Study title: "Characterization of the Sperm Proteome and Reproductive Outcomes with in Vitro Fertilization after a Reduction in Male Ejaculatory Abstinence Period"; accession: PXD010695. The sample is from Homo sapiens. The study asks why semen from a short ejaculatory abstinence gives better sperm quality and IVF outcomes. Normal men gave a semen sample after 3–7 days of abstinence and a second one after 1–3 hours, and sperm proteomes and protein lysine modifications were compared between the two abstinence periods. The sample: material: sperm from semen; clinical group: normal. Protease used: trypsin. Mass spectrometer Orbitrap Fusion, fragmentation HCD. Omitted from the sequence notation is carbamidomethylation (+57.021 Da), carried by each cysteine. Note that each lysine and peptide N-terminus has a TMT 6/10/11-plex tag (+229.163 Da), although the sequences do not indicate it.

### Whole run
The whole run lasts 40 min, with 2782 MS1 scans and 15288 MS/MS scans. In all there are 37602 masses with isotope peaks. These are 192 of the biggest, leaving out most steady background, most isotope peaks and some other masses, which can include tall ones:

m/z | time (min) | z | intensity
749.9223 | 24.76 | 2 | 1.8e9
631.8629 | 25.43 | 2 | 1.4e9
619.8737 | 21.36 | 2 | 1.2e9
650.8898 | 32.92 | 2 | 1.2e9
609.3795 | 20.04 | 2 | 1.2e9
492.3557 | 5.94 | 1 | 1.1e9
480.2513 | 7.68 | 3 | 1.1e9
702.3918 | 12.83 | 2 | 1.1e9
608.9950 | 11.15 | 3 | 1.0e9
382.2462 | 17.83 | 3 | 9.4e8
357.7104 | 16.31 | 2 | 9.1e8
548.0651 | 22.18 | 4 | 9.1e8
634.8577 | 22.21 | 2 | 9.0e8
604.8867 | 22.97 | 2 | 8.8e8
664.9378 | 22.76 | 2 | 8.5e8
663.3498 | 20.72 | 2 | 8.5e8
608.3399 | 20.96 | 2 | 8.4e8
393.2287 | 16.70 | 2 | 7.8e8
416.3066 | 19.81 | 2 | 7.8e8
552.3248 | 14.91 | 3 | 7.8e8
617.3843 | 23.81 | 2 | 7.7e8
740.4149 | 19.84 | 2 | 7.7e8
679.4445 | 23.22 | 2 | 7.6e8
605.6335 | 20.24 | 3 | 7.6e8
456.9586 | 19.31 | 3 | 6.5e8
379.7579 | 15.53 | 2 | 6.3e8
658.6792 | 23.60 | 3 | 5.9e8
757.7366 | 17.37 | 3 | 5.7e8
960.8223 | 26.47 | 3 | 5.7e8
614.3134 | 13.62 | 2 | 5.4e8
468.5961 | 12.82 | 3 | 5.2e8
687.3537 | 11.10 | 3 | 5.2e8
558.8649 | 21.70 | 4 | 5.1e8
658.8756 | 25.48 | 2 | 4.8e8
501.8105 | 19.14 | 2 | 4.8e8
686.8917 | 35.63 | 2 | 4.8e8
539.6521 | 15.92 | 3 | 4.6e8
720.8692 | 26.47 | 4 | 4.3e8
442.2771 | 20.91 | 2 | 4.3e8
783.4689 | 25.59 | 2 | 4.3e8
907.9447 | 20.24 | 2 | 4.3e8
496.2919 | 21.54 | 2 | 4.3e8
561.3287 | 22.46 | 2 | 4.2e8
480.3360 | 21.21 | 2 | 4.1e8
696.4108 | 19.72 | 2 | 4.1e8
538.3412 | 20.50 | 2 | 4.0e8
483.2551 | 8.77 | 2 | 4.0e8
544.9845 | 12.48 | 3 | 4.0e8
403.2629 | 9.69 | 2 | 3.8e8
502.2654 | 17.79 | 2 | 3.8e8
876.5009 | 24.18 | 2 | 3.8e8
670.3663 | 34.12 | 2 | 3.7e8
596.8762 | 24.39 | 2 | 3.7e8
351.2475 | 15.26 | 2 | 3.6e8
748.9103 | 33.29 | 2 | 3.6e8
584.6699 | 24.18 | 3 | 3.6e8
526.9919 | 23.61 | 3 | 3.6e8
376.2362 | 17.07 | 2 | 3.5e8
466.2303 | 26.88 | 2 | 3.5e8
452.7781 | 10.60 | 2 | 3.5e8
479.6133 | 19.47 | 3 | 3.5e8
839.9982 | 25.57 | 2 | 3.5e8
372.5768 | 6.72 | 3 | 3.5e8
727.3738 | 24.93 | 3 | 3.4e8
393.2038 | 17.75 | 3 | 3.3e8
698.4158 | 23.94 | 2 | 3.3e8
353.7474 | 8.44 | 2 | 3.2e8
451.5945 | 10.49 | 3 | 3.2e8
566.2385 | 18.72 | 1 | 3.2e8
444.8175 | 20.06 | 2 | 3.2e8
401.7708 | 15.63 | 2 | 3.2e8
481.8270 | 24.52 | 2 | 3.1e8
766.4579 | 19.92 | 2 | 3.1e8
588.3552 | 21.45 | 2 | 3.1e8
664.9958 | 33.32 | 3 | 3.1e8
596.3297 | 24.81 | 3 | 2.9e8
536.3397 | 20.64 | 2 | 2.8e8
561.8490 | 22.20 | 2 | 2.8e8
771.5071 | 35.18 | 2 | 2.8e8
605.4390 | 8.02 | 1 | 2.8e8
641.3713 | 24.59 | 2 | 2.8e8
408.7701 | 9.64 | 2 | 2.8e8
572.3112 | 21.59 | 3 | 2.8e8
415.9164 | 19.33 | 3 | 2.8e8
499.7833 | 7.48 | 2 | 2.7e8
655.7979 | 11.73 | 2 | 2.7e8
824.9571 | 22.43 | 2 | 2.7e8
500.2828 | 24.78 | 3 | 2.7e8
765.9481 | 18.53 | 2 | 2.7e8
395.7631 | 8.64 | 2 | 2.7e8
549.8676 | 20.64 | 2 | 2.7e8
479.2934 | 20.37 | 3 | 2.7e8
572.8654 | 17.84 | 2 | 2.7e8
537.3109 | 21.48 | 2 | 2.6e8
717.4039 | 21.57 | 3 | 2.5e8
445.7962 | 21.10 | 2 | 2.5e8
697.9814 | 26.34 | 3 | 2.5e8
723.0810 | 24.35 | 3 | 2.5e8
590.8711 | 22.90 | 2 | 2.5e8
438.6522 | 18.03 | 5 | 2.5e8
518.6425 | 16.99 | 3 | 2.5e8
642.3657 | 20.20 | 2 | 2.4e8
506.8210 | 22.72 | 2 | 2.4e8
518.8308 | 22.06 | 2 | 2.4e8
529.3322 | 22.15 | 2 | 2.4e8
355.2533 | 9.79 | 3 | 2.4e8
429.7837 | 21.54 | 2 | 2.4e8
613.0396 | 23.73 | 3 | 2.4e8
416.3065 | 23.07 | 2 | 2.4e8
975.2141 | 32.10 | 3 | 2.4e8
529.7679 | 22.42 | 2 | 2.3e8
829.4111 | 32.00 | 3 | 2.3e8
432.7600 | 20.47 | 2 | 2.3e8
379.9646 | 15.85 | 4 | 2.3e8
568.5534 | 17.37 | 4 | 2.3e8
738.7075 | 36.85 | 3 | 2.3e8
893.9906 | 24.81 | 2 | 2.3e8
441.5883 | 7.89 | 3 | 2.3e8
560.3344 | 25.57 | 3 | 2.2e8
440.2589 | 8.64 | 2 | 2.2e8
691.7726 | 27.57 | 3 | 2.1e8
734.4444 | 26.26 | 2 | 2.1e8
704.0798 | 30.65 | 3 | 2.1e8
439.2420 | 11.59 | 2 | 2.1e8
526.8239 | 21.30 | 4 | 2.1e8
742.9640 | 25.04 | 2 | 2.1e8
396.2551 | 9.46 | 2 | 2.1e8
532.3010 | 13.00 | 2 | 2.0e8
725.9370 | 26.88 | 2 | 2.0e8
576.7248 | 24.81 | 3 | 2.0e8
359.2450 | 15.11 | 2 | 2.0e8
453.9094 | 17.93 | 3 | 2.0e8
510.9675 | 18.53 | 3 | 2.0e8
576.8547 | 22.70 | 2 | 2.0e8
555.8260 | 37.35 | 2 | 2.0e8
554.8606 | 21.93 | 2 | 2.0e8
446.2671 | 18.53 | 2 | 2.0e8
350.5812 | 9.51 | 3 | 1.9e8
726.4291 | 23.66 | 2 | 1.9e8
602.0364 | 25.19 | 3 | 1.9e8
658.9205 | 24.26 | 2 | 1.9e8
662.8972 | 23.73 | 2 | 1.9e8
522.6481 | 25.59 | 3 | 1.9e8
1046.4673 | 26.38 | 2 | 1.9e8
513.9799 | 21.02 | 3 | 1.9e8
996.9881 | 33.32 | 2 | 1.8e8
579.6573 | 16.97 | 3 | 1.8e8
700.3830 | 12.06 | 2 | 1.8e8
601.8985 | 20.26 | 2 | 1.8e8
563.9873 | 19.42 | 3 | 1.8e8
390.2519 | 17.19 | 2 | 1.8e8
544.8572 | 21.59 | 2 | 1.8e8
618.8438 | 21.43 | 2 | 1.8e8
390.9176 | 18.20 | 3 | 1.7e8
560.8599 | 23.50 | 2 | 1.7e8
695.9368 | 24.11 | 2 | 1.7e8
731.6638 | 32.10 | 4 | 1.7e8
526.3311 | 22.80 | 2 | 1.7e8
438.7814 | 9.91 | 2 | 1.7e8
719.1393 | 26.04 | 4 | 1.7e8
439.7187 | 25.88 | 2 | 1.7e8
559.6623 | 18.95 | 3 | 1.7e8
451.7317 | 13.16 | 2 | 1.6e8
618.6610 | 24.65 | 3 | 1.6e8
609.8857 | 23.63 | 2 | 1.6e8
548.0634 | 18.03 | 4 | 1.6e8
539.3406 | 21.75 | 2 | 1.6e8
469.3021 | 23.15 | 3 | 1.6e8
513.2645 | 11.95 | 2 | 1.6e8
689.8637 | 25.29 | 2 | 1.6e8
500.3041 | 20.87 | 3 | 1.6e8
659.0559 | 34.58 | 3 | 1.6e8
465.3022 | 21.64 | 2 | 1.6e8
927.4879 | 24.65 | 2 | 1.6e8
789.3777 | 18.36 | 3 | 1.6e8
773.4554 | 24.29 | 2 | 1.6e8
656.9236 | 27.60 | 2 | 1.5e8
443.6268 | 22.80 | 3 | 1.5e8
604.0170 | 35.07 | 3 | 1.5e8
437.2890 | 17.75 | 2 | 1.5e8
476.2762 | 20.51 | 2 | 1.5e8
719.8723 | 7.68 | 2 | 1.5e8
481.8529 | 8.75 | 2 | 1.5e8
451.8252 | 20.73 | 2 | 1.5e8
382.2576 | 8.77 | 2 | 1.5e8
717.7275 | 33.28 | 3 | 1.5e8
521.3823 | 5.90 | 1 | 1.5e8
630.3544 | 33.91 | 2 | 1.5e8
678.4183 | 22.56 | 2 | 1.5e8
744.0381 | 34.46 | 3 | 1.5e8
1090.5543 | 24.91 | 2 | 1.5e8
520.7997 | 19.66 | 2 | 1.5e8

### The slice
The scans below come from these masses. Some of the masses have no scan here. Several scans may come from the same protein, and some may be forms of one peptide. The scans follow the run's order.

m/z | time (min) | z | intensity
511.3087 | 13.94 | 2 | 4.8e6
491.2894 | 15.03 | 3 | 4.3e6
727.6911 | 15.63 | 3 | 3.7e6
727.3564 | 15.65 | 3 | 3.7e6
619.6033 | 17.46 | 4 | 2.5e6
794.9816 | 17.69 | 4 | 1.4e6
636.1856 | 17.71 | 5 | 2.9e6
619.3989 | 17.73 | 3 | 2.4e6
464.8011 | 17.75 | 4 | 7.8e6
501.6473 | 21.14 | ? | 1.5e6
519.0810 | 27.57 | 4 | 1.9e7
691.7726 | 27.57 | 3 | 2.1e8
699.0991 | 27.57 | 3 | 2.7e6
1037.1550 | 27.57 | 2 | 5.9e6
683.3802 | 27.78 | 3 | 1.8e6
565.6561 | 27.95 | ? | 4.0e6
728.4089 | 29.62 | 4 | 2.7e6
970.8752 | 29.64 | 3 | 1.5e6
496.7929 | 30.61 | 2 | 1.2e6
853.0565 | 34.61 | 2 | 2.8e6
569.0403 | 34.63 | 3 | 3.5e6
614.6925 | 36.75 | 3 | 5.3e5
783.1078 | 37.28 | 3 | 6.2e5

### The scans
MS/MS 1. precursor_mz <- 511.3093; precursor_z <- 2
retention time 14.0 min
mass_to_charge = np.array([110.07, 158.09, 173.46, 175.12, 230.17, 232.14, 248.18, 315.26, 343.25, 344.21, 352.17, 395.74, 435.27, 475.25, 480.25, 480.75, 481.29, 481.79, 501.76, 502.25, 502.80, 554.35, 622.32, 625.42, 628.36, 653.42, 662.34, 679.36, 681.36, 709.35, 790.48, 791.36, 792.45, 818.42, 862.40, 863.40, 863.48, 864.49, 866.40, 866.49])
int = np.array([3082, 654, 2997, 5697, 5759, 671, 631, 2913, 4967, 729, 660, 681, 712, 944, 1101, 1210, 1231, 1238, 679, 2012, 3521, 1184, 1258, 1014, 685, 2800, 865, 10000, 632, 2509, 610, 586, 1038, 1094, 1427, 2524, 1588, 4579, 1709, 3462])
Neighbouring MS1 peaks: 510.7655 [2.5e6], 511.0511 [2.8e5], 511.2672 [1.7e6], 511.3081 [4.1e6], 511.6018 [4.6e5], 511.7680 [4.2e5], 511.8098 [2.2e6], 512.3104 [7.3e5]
Peptide candidates:
* LPNVHGR (confidence 99%)
Source protein: Aminoacyl tRNA synthase complex-interacting multifunctional protein 2 (AIMP2, Q13155)
Peaks accounted for: 175.12 = y1; 232.14 = y2; 679.36 = y6; 343.25 = b1; 554.35 = b3; 653.42 = b4; 790.48 = b5; 395.74 = b5^2+; 158.09 = y1-17; 352.17 = y3-17; 662.34 = y6-17; 315.26 = a1; 625.42 = a4; 502.80 = p-17^2+; 110.07 = imm. H; 230.17 = cleaved tag

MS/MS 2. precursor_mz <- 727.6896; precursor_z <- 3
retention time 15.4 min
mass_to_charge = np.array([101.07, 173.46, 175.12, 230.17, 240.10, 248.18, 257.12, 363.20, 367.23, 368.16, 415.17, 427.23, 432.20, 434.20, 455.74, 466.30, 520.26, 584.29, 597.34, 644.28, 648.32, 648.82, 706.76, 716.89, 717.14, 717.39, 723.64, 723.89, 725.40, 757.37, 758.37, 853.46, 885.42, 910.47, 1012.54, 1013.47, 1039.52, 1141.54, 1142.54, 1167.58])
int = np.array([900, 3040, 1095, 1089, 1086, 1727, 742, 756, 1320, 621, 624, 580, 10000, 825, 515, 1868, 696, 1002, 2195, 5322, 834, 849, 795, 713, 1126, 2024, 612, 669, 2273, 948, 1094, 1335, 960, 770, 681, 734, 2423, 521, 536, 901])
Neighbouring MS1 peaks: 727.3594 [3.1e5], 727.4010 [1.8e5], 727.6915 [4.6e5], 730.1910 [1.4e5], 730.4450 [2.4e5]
Peptide candidates:
* HVMQQGEQQQIPDPCR picked at isotope +1 (confidence 99%)
Source protein: Maestro heat-like repeat-containing protein family member 2B (MROH2B, Q7Z745)
Peaks accounted for: 175.12 = y1; 432.20 = y3; 644.28 = y5; 757.37 = y6; 885.42 = y7; 1141.54 = y9; 367.23 = b1; 466.30 = b2; 597.34 = b3; 725.40 = b4; 363.20 = b4^2+; 853.46 = b5; 427.23 = b5^2+; 910.47 = b6; 455.74 = b6^2+; 1039.52 = b7; 520.26 = b7^2+; 1167.58 = b8; 584.29 = b8^2+; 648.32 = b9^2+; 415.17 = y3-17; 257.12 = int(QQ); 101.07 = imm. Q; 230.17 = cleaved tag; 648.82 = b9^2+ isotope; 758.37 = y6 isotope; 1142.54 = y9 isotope

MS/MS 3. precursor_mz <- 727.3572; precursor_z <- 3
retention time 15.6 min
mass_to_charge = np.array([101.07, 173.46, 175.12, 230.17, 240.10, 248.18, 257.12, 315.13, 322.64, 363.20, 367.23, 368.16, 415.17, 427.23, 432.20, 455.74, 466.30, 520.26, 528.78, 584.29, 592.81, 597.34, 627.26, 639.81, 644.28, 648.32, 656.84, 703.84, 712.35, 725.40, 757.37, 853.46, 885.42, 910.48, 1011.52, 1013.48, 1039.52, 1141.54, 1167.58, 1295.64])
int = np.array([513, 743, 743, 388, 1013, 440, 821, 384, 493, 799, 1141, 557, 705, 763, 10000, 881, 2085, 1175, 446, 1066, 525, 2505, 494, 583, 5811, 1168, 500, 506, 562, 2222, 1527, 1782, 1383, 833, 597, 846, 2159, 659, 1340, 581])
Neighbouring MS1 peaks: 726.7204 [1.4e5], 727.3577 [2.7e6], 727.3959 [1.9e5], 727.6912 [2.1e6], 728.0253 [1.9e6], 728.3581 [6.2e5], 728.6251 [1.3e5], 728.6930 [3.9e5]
Peptide candidates:
* HVMQQGEQQQIPDPCR (confidence 99%)
Source protein: Maestro heat-like repeat-containing protein family member 2B (MROH2B, Q7Z745)
Peaks accounted for: 175.12 = y1; 432.20 = y3; 644.28 = y5; 322.64 = y5^2+; 757.37 = y6; 885.42 = y7; 1013.48 = y8; 1141.54 = y9; 367.23 = b1; 466.30 = b2; 597.34 = b3; 725.40 = b4; 363.20 = b4^2+; 853.46 = b5; 427.23 = b5^2+; 910.48 = b6; 455.74 = b6^2+; 1039.52 = b7; 520.26 = b7^2+; 1167.58 = b8; 584.29 = b8^2+; 1295.64 = b9; 648.32 = b9^2+; 712.35 = b10^2+; 415.17 = y3-17; 627.26 = y5-17; 639.81 = b9-17^2+; 703.84 = b10-17^2+; 1011.52 = a7; 257.12 = int(QQ); 315.13 = int(QGE); 101.07 = imm. Q; 230.17 = cleaved tag

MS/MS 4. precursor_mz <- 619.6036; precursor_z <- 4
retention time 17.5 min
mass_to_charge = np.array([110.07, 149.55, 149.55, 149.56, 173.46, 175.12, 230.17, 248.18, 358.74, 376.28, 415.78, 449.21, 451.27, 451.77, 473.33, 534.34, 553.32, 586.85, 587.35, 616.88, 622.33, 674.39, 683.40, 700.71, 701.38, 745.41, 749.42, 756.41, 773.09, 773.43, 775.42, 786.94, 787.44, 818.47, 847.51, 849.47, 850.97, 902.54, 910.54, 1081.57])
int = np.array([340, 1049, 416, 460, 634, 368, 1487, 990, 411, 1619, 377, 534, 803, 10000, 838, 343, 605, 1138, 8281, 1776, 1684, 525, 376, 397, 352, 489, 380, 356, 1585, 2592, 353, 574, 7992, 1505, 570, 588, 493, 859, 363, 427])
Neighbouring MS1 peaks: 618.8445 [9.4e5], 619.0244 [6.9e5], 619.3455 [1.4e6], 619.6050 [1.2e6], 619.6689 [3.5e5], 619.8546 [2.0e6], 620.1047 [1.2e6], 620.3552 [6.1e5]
Peptide candidates:
* KEADPEDGKPVMDK (confidence 99%)
Source protein: Calpastatin (CAST, P20810)
Peaks accounted for: 376.28 = y1; 818.47 = y5; 616.88 = y7^2+; 674.39 = y8^2+; 787.44 = y10^2+; 358.74 = b2^2+; 902.54 = b4; 451.77 = b4^2+; 553.32 = b9^3+; 700.71 = b13^3+; 756.41 = int(PEDGK); 230.17 = cleaved tag

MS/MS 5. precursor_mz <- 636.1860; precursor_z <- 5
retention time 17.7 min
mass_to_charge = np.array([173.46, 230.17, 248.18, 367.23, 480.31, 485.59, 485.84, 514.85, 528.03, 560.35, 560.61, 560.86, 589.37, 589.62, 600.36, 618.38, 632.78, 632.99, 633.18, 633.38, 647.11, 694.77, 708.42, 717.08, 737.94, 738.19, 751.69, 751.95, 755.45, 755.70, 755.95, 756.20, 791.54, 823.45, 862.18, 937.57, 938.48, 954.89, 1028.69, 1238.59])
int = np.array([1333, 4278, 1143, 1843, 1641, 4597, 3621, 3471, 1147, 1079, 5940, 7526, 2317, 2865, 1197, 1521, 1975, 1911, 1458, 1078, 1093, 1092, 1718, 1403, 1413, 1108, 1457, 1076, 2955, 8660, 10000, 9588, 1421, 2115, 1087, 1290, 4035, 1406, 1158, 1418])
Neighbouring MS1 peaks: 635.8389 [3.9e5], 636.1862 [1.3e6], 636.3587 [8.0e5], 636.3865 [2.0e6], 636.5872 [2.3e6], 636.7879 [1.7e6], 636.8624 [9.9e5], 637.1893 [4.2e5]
Peptide candidates:
* HLLDDN[Deamidated]GQDKPVKPPTKK (confidence 98%)
Source protein: Calpastatin (CAST, P20810)
Peaks accounted for: 1028.69 = y5; 514.85 = y5^2+; 791.54 = y8^2+; 528.03 = y8^3+; 647.11 = y9^3+; 862.18 = y15^3+; 937.57 = y17^3+; 367.23 = b1; 480.31 = b2; 708.42 = b4; 823.45 = b5; 938.48 = b6; 1238.59 = b9; 717.08 = b13^3+; 632.78 = p-17^5+; 230.17 = cleaved tag; 632.99 = p-17^5+ isotope; 633.18 = p-17^5+ 2nd isotope; 633.38 = p-17^5+ 3rd isotope

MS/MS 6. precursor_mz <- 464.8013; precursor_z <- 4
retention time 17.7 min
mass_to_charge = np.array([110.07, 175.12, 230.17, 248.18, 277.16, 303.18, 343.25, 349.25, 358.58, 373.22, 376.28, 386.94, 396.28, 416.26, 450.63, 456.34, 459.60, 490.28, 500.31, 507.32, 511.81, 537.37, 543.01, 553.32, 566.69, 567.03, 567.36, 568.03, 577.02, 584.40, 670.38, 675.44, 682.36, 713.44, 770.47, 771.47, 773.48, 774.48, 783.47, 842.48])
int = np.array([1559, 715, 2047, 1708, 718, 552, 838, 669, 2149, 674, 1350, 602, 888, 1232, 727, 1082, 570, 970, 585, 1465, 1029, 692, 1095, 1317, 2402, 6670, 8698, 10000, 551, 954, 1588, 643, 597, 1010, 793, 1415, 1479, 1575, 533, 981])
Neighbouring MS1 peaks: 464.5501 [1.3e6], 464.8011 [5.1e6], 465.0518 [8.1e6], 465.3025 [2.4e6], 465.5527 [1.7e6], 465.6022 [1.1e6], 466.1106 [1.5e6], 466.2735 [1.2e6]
Peptide candidates:
* KKEIYMK (confidence 98%)
Source protein: Regulator of G-protein signaling 22 (RGS22, Q8NE09)
Peaks accounted for: 376.28 = y1; 507.32 = y2; 670.38 = y3; 783.47 = y4; 537.37 = b3^2+; 358.58 = b3^3+; 396.28 = b4^3+; 675.44 = b5^2+; 450.63 = b5^3+; 230.17 = cleaved tag

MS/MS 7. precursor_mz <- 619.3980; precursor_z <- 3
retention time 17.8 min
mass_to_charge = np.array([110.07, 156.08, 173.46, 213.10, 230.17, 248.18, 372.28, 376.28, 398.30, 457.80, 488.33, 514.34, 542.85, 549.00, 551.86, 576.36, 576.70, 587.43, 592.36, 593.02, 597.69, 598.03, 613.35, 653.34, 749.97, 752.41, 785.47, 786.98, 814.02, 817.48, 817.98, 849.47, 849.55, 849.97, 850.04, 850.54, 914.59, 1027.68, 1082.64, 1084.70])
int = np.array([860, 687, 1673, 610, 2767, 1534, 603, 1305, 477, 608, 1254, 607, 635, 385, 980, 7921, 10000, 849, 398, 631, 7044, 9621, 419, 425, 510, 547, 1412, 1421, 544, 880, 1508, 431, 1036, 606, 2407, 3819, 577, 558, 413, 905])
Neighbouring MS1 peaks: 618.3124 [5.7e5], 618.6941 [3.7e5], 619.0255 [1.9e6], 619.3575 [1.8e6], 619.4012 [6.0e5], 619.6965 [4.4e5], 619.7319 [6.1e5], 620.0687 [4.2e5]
Peptide candidates:
* KKEIYMK (confidence 90%)
Source protein: Regulator of G-protein signaling 22 (RGS22, Q8NE09)
Peaks accounted for: 376.28 = y1; 587.43 = b1; 653.34 = y3-17; 230.17 = cleaved tag

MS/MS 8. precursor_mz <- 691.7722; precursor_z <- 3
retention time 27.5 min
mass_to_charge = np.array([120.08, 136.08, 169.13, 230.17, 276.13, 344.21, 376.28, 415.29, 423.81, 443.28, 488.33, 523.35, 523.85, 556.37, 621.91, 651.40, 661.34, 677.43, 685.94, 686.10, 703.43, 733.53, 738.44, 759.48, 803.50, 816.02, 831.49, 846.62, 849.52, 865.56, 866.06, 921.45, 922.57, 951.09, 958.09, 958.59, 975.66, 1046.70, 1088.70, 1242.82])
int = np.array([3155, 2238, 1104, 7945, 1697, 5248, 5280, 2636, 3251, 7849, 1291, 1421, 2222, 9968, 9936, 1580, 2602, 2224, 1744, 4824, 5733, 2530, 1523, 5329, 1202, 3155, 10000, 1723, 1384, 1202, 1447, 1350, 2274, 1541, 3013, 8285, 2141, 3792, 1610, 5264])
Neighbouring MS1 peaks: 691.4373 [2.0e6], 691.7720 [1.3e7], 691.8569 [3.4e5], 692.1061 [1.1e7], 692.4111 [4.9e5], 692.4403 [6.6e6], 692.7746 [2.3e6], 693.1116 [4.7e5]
Peptide candidates:
* NVIFQPVAELKK (confidence 99%)
Source protein: ATP-dependent 6-phosphofructokinase, platelet type (PFKP, Q01813)
Peaks accounted for: 376.28 = y1; 733.53 = y2; 846.62 = y3; 423.81 = y3^2+; 975.66 = y4; 488.33 = y4^2+; 1046.70 = y5; 523.85 = y5^2+; 1242.82 = y7; 621.91 = y7^2+; 685.94 = y8^2+; 759.48 = y9^2+; 816.02 = y10^2+; 865.56 = y11^2+; 344.21 = b1; 443.28 = b2; 556.37 = b3; 703.43 = b4; 831.49 = b5; 849.52 = b11^2+; 677.43 = y8-17^2+; 415.29 = a2; 803.50 = a5; 686.10 = p-17^3+; 276.13 = int(FQ); 120.08 = imm. F; 230.17 = cleaved tag; 866.06 = y11^2+ isotope

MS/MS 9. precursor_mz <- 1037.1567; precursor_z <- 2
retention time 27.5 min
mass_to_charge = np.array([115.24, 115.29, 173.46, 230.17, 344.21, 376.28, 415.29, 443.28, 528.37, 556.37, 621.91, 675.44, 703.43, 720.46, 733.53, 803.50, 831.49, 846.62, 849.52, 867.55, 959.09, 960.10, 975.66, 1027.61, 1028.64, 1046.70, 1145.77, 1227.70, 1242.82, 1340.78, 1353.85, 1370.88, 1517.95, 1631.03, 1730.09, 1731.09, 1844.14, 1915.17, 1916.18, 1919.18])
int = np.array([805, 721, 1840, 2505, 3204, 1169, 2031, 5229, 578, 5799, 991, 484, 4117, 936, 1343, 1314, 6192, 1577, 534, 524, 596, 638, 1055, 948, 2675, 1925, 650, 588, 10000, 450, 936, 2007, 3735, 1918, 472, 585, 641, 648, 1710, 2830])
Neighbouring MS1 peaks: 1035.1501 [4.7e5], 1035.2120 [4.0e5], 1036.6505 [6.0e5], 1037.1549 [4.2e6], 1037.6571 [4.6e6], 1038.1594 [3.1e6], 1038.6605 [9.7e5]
The same neutral mass as scan 8, at another charge and at about the same time. Shared peaks include scan 8's b11^2+, y1, y2, y3, y4, y5, y7 and y7^2+.
Peptide candidates:
* NVIFQPVAELKK (confidence 99%)
Source protein: ATP-dependent 6-phosphofructokinase, platelet type (PFKP, Q01813)
Peaks accounted for: 376.28 = y1; 733.53 = y2; 846.62 = y3; 975.66 = y4; 1046.70 = y5; 1145.77 = y6; 1242.82 = y7; 621.91 = y7^2+; 1370.88 = y8; 1517.95 = y9; 1631.03 = y10; 1730.09 = y11; 344.21 = b1; 443.28 = b2; 556.37 = b3; 703.43 = b4; 831.49 = b5; 1027.61 = b7; 1227.70 = b9; 1340.78 = b10; 849.52 = b11^2+; 1353.85 = y8-17; 415.29 = a2; 528.37 = a3; 675.44 = a4; 803.50 = a5; 1028.64 = p-17^2+; 867.55 = int(PVAELK); 230.17 = cleaved tag; 1731.09 = y11 isotope

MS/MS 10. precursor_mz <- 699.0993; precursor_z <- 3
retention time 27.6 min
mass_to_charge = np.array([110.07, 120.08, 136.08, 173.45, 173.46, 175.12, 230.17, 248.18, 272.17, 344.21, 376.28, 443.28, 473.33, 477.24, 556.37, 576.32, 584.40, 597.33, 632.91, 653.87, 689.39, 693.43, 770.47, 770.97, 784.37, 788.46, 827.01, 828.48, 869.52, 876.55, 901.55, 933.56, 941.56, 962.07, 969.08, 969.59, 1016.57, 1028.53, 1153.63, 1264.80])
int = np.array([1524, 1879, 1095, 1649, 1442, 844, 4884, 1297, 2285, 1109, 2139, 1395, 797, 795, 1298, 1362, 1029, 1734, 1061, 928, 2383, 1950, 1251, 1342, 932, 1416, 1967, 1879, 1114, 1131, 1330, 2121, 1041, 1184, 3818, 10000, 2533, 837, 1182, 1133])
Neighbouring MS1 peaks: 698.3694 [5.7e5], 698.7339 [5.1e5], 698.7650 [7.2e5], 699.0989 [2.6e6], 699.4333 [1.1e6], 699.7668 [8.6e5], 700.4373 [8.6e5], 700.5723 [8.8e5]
Peptide candidates:
* NVIFQPVAELKK + a sodium ion in place of a proton (+21.982 Da) (site open) (confidence 40%)
* another sequence or form (confidence 60%)
Source protein: ATP-dependent 6-phosphofructokinase, platelet type (PFKP, Q01813), if the peptide is right
Peaks accounted for: 376.28 = y1; 1264.80 = y7; 632.91 = y7^2+; 770.47 = y9^2+; 827.01 = y10^2+; 876.55 = y11^2+; 344.21 = b1; 443.28 = b2; 556.37 = b3; 693.43 = p-17^3+; 120.08 = imm. F; 230.17 = cleaved tag; 770.97 = y9^2+ isotope

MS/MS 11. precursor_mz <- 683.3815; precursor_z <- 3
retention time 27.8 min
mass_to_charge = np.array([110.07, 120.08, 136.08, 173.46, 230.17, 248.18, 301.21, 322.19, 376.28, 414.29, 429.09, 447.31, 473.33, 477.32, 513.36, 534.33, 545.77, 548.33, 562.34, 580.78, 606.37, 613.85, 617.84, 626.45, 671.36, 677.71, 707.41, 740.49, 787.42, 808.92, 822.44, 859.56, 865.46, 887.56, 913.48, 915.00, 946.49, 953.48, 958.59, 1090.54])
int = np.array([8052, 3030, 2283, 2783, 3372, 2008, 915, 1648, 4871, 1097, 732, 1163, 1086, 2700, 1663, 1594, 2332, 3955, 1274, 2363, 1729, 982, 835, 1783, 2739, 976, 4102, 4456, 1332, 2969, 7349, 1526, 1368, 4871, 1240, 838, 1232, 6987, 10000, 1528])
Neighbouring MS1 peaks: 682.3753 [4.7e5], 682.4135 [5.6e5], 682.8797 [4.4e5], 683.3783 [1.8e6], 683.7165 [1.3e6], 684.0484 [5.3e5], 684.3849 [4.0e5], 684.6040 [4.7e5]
Peptide candidates:
* ALVLGGFAHMDTETK (confidence 99%)
Source protein: Exportin-4 (XPO4, Q9C0E2)
Peaks accounted for: 376.28 = y1; 477.32 = y2; 606.37 = y3; 707.41 = y4; 822.44 = y5; 953.48 = y6; 1090.54 = y7; 545.77 = y7^2+; 301.21 = b1; 414.29 = b2; 513.36 = b3; 626.45 = b4; 740.49 = b6; 887.56 = b7; 958.59 = b8; 548.33 = b9^2+; 613.85 = b10^2+; 671.36 = b11^2+; 808.92 = y13-18^2+; 865.46 = y14-18^2+; 859.56 = a7; 677.71 = p-17^3+; 110.07 = imm. H; 120.08 = imm. F; 230.17 = cleaved tag

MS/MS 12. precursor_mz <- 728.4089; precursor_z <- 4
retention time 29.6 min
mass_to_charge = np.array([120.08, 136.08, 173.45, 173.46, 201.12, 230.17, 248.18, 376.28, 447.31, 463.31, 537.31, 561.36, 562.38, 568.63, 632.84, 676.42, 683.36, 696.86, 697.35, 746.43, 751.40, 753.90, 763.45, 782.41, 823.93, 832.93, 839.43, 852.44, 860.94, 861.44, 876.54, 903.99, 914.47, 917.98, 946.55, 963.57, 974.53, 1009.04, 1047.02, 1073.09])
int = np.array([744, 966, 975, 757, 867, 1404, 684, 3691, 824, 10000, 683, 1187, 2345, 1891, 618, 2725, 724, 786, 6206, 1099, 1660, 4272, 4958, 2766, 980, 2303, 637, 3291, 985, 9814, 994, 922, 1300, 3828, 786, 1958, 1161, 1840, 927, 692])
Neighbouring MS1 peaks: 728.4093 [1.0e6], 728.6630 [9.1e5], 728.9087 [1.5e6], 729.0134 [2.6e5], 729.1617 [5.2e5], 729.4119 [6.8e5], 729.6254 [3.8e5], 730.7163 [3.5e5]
Peptide candidates:
* KAEDTTCEIGTGILSLSNVSK (confidence 99%)
Source protein: Regulator of G-protein signaling 22 (RGS22, Q8NE09)
Peaks accounted for: 376.28 = y1; 463.31 = y2; 562.38 = y3; 676.42 = y4; 763.45 = y5; 876.54 = y6; 963.57 = y7; 903.99 = y15^2+; 632.84 = b7^2+; 697.35 = b8^2+; 753.90 = b9^2+; 782.41 = b10^2+; 832.93 = b11^2+; 861.44 = b12^2+; 917.98 = b13^2+; 974.53 = b14^2+; 746.43 = y5-17; 946.55 = y7-17; 823.93 = b11-18^2+; 852.44 = b12-18^2+; 1009.04 = b15-18^2+; 201.12 = int(LS); 230.17 = cleaved tag

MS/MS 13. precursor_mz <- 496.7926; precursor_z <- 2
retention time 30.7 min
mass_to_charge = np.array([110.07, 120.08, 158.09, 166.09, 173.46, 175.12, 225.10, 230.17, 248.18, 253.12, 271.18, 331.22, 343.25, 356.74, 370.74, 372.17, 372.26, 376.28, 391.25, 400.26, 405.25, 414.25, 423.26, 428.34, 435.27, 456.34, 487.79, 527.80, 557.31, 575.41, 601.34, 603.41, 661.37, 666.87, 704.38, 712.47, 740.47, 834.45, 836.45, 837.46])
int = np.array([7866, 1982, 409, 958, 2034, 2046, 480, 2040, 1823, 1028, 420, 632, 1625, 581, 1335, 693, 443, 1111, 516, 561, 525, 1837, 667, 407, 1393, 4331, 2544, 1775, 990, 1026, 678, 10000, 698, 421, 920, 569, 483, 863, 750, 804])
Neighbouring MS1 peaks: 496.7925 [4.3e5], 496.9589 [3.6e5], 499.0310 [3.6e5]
Peptide candidates: no reliable match

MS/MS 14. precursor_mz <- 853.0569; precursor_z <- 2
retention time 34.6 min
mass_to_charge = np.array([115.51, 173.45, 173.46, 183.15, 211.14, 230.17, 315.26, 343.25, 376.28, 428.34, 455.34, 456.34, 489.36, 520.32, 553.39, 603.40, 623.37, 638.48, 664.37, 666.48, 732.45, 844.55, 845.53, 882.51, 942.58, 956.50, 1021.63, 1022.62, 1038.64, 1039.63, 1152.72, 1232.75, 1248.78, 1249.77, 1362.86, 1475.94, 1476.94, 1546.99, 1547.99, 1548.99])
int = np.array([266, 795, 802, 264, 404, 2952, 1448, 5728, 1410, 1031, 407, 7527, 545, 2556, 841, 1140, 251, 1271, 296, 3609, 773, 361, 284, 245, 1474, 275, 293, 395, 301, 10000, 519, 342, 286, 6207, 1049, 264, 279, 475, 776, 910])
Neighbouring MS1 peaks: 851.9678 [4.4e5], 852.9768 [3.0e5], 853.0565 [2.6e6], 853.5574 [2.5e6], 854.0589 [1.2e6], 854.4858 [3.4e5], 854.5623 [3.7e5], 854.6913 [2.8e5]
Peptide candidates:
* LLPLPPLENLK (confidence 99%)
Source protein: Maestro heat-like repeat-containing protein family member 2B (MROH2B, Q7Z745)
Peaks accounted for: 376.28 = y1; 489.36 = y2; 603.40 = y3; 732.45 = y4; 845.53 = y5; 942.58 = y6; 1039.63 = y7; 520.32 = y7^2+; 1152.72 = y8; 1249.77 = y9; 1362.86 = y10; 343.25 = b1; 456.34 = b2; 553.39 = b3; 666.48 = b4; 1021.63 = y7-18; 1022.62 = y7-17; 1232.75 = y9-17; 315.26 = a1; 428.34 = a2; 638.48 = a4; 844.55 = p-17^2+; 183.15 = int(LP-28); 211.14 = int(LP); 664.37 = int(PPLENL); 230.17 = cleaved tag

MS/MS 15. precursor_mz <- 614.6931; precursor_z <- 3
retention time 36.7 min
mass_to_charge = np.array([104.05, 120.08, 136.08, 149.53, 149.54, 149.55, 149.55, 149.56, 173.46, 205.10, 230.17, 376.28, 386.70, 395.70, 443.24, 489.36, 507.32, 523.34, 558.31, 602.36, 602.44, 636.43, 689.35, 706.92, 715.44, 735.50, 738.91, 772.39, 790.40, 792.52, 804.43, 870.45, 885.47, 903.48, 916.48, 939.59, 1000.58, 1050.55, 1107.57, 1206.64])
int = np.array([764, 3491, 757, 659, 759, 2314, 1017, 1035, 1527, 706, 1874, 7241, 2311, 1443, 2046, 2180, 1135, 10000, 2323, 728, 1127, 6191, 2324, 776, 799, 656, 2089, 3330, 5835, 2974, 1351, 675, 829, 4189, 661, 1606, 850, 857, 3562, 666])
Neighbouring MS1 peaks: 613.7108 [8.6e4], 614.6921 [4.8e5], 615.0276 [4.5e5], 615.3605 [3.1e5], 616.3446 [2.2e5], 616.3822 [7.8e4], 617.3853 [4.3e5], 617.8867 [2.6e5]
Peptide candidates:
* EAQMTIFGVLFK (confidence 99%)
Source protein: Regulator of G-protein signaling 22 (RGS22, Q8NE09)
Peaks accounted for: 376.28 = y1; 523.34 = y2; 636.43 = y3; 735.50 = y4; 792.52 = y5; 939.59 = y6; 706.92 = y10^2+; 558.31 = b3; 689.35 = b4; 790.40 = b5; 903.48 = b6; 1050.55 = b7; 1107.57 = b8; 1206.64 = b9; 772.39 = b5-18; 885.47 = b6-18; 205.10 = int(FG); 104.05 = imm. M; 120.08 = imm. F; 230.17 = cleaved tag

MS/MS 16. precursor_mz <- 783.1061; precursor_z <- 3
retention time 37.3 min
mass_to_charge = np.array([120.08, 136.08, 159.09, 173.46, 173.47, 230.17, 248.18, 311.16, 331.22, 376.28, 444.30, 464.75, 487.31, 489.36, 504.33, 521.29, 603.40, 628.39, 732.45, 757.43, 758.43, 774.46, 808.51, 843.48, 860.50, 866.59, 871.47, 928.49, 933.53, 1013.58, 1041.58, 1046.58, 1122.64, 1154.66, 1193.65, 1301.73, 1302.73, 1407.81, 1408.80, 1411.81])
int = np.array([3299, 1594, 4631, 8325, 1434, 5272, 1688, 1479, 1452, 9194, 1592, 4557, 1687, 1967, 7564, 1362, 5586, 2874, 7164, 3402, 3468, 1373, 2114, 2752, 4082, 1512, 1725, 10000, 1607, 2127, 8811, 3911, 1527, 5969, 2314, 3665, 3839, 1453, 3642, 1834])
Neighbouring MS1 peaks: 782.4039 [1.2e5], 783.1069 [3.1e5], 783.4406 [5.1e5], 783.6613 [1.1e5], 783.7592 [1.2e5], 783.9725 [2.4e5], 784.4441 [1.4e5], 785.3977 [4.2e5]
Peptide candidates:
* GDLLENGLLFWQEVQK (confidence 99%)
Source protein: Regulator of G-protein signaling 22 (RGS22, Q8NE09)
Peaks accounted for: 376.28 = y1; 504.33 = y2; 603.40 = y3; 732.45 = y4; 860.50 = y5; 1046.58 = y6; 1193.65 = y7; 628.39 = b4; 757.43 = b5; 871.47 = b6; 928.49 = b7; 1041.58 = b8; 1154.66 = b9; 1301.73 = b10; 843.48 = y5-17; 487.31 = a3; 1013.58 = a8; 120.08 = imm. F; 159.09 = imm. W; 230.17 = cleaved tag; 1302.73 = b10 isotope

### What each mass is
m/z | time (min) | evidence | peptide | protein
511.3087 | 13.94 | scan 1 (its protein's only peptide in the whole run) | LPNVHGR | AIMP2 (rests on one peptide)
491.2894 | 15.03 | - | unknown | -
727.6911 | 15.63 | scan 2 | HVMQQGEQQQIPDPCR picked at isotope +1 | MROH2B
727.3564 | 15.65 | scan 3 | HVMQQGEQQQIPDPCR | MROH2B
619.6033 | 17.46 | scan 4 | KEADPEDGKPVMDK | CAST
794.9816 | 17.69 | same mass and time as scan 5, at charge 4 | HLLDDN[Deamidated]GQDKPVKPPTKK | CAST
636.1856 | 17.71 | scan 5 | HLLDDN[Deamidated]GQDKPVKPPTKK | CAST
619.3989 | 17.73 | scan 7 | KKEIYMK | RGS22
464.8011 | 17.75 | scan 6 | KKEIYMK | RGS22
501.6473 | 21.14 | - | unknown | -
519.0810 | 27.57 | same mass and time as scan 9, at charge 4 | NVIFQPVAELKK | PFKP
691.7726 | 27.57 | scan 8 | NVIFQPVAELKK | PFKP
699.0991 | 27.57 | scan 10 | NVIFQPVAELKK plus a sodium ion in place of a proton (+21.982 Da), site not determined (only a guess) | PFKP, if the peptide is right
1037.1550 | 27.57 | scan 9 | NVIFQPVAELKK | PFKP
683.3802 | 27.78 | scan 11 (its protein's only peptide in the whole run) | ALVLGGFAHMDTETK | XPO4 (rests on one peptide)
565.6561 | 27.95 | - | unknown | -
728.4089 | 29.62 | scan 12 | KAEDTTCEIGTGILSLSNVSK | RGS22
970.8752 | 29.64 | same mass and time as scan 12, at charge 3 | KAEDTTCEIGTGILSLSNVSK | RGS22
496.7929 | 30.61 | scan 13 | unknown | -
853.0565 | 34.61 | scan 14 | LLPLPPLENLK | MROH2B
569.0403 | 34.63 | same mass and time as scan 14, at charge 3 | LLPLPPLENLK | MROH2B
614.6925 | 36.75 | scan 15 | EAQMTIFGVLFK | RGS22
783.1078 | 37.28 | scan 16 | GDLLENGLLFWQEVQK | RGS22

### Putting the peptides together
- Scans 2, 3 and 14: 2 peptides of Maestro heat-like repeat-containing protein family member 2B (MROH2B, Q7Z745). These scans cover residues 836-846 and 1188-1203 of its 1585 residues.
- Scans 4 and 5: 2 peptides of Calpastatin (CAST, P20810). These scans cover residues 444-457 and 620-637 of its 708 residues.
- Scans 6, 7, 12, 15 and 16: 4 peptides of Regulator of G-protein signaling 22 (RGS22, Q8NE09). These scans cover residues 744-750, 816-836, 1043-1058 and 1118-1129 of its 1264 residues.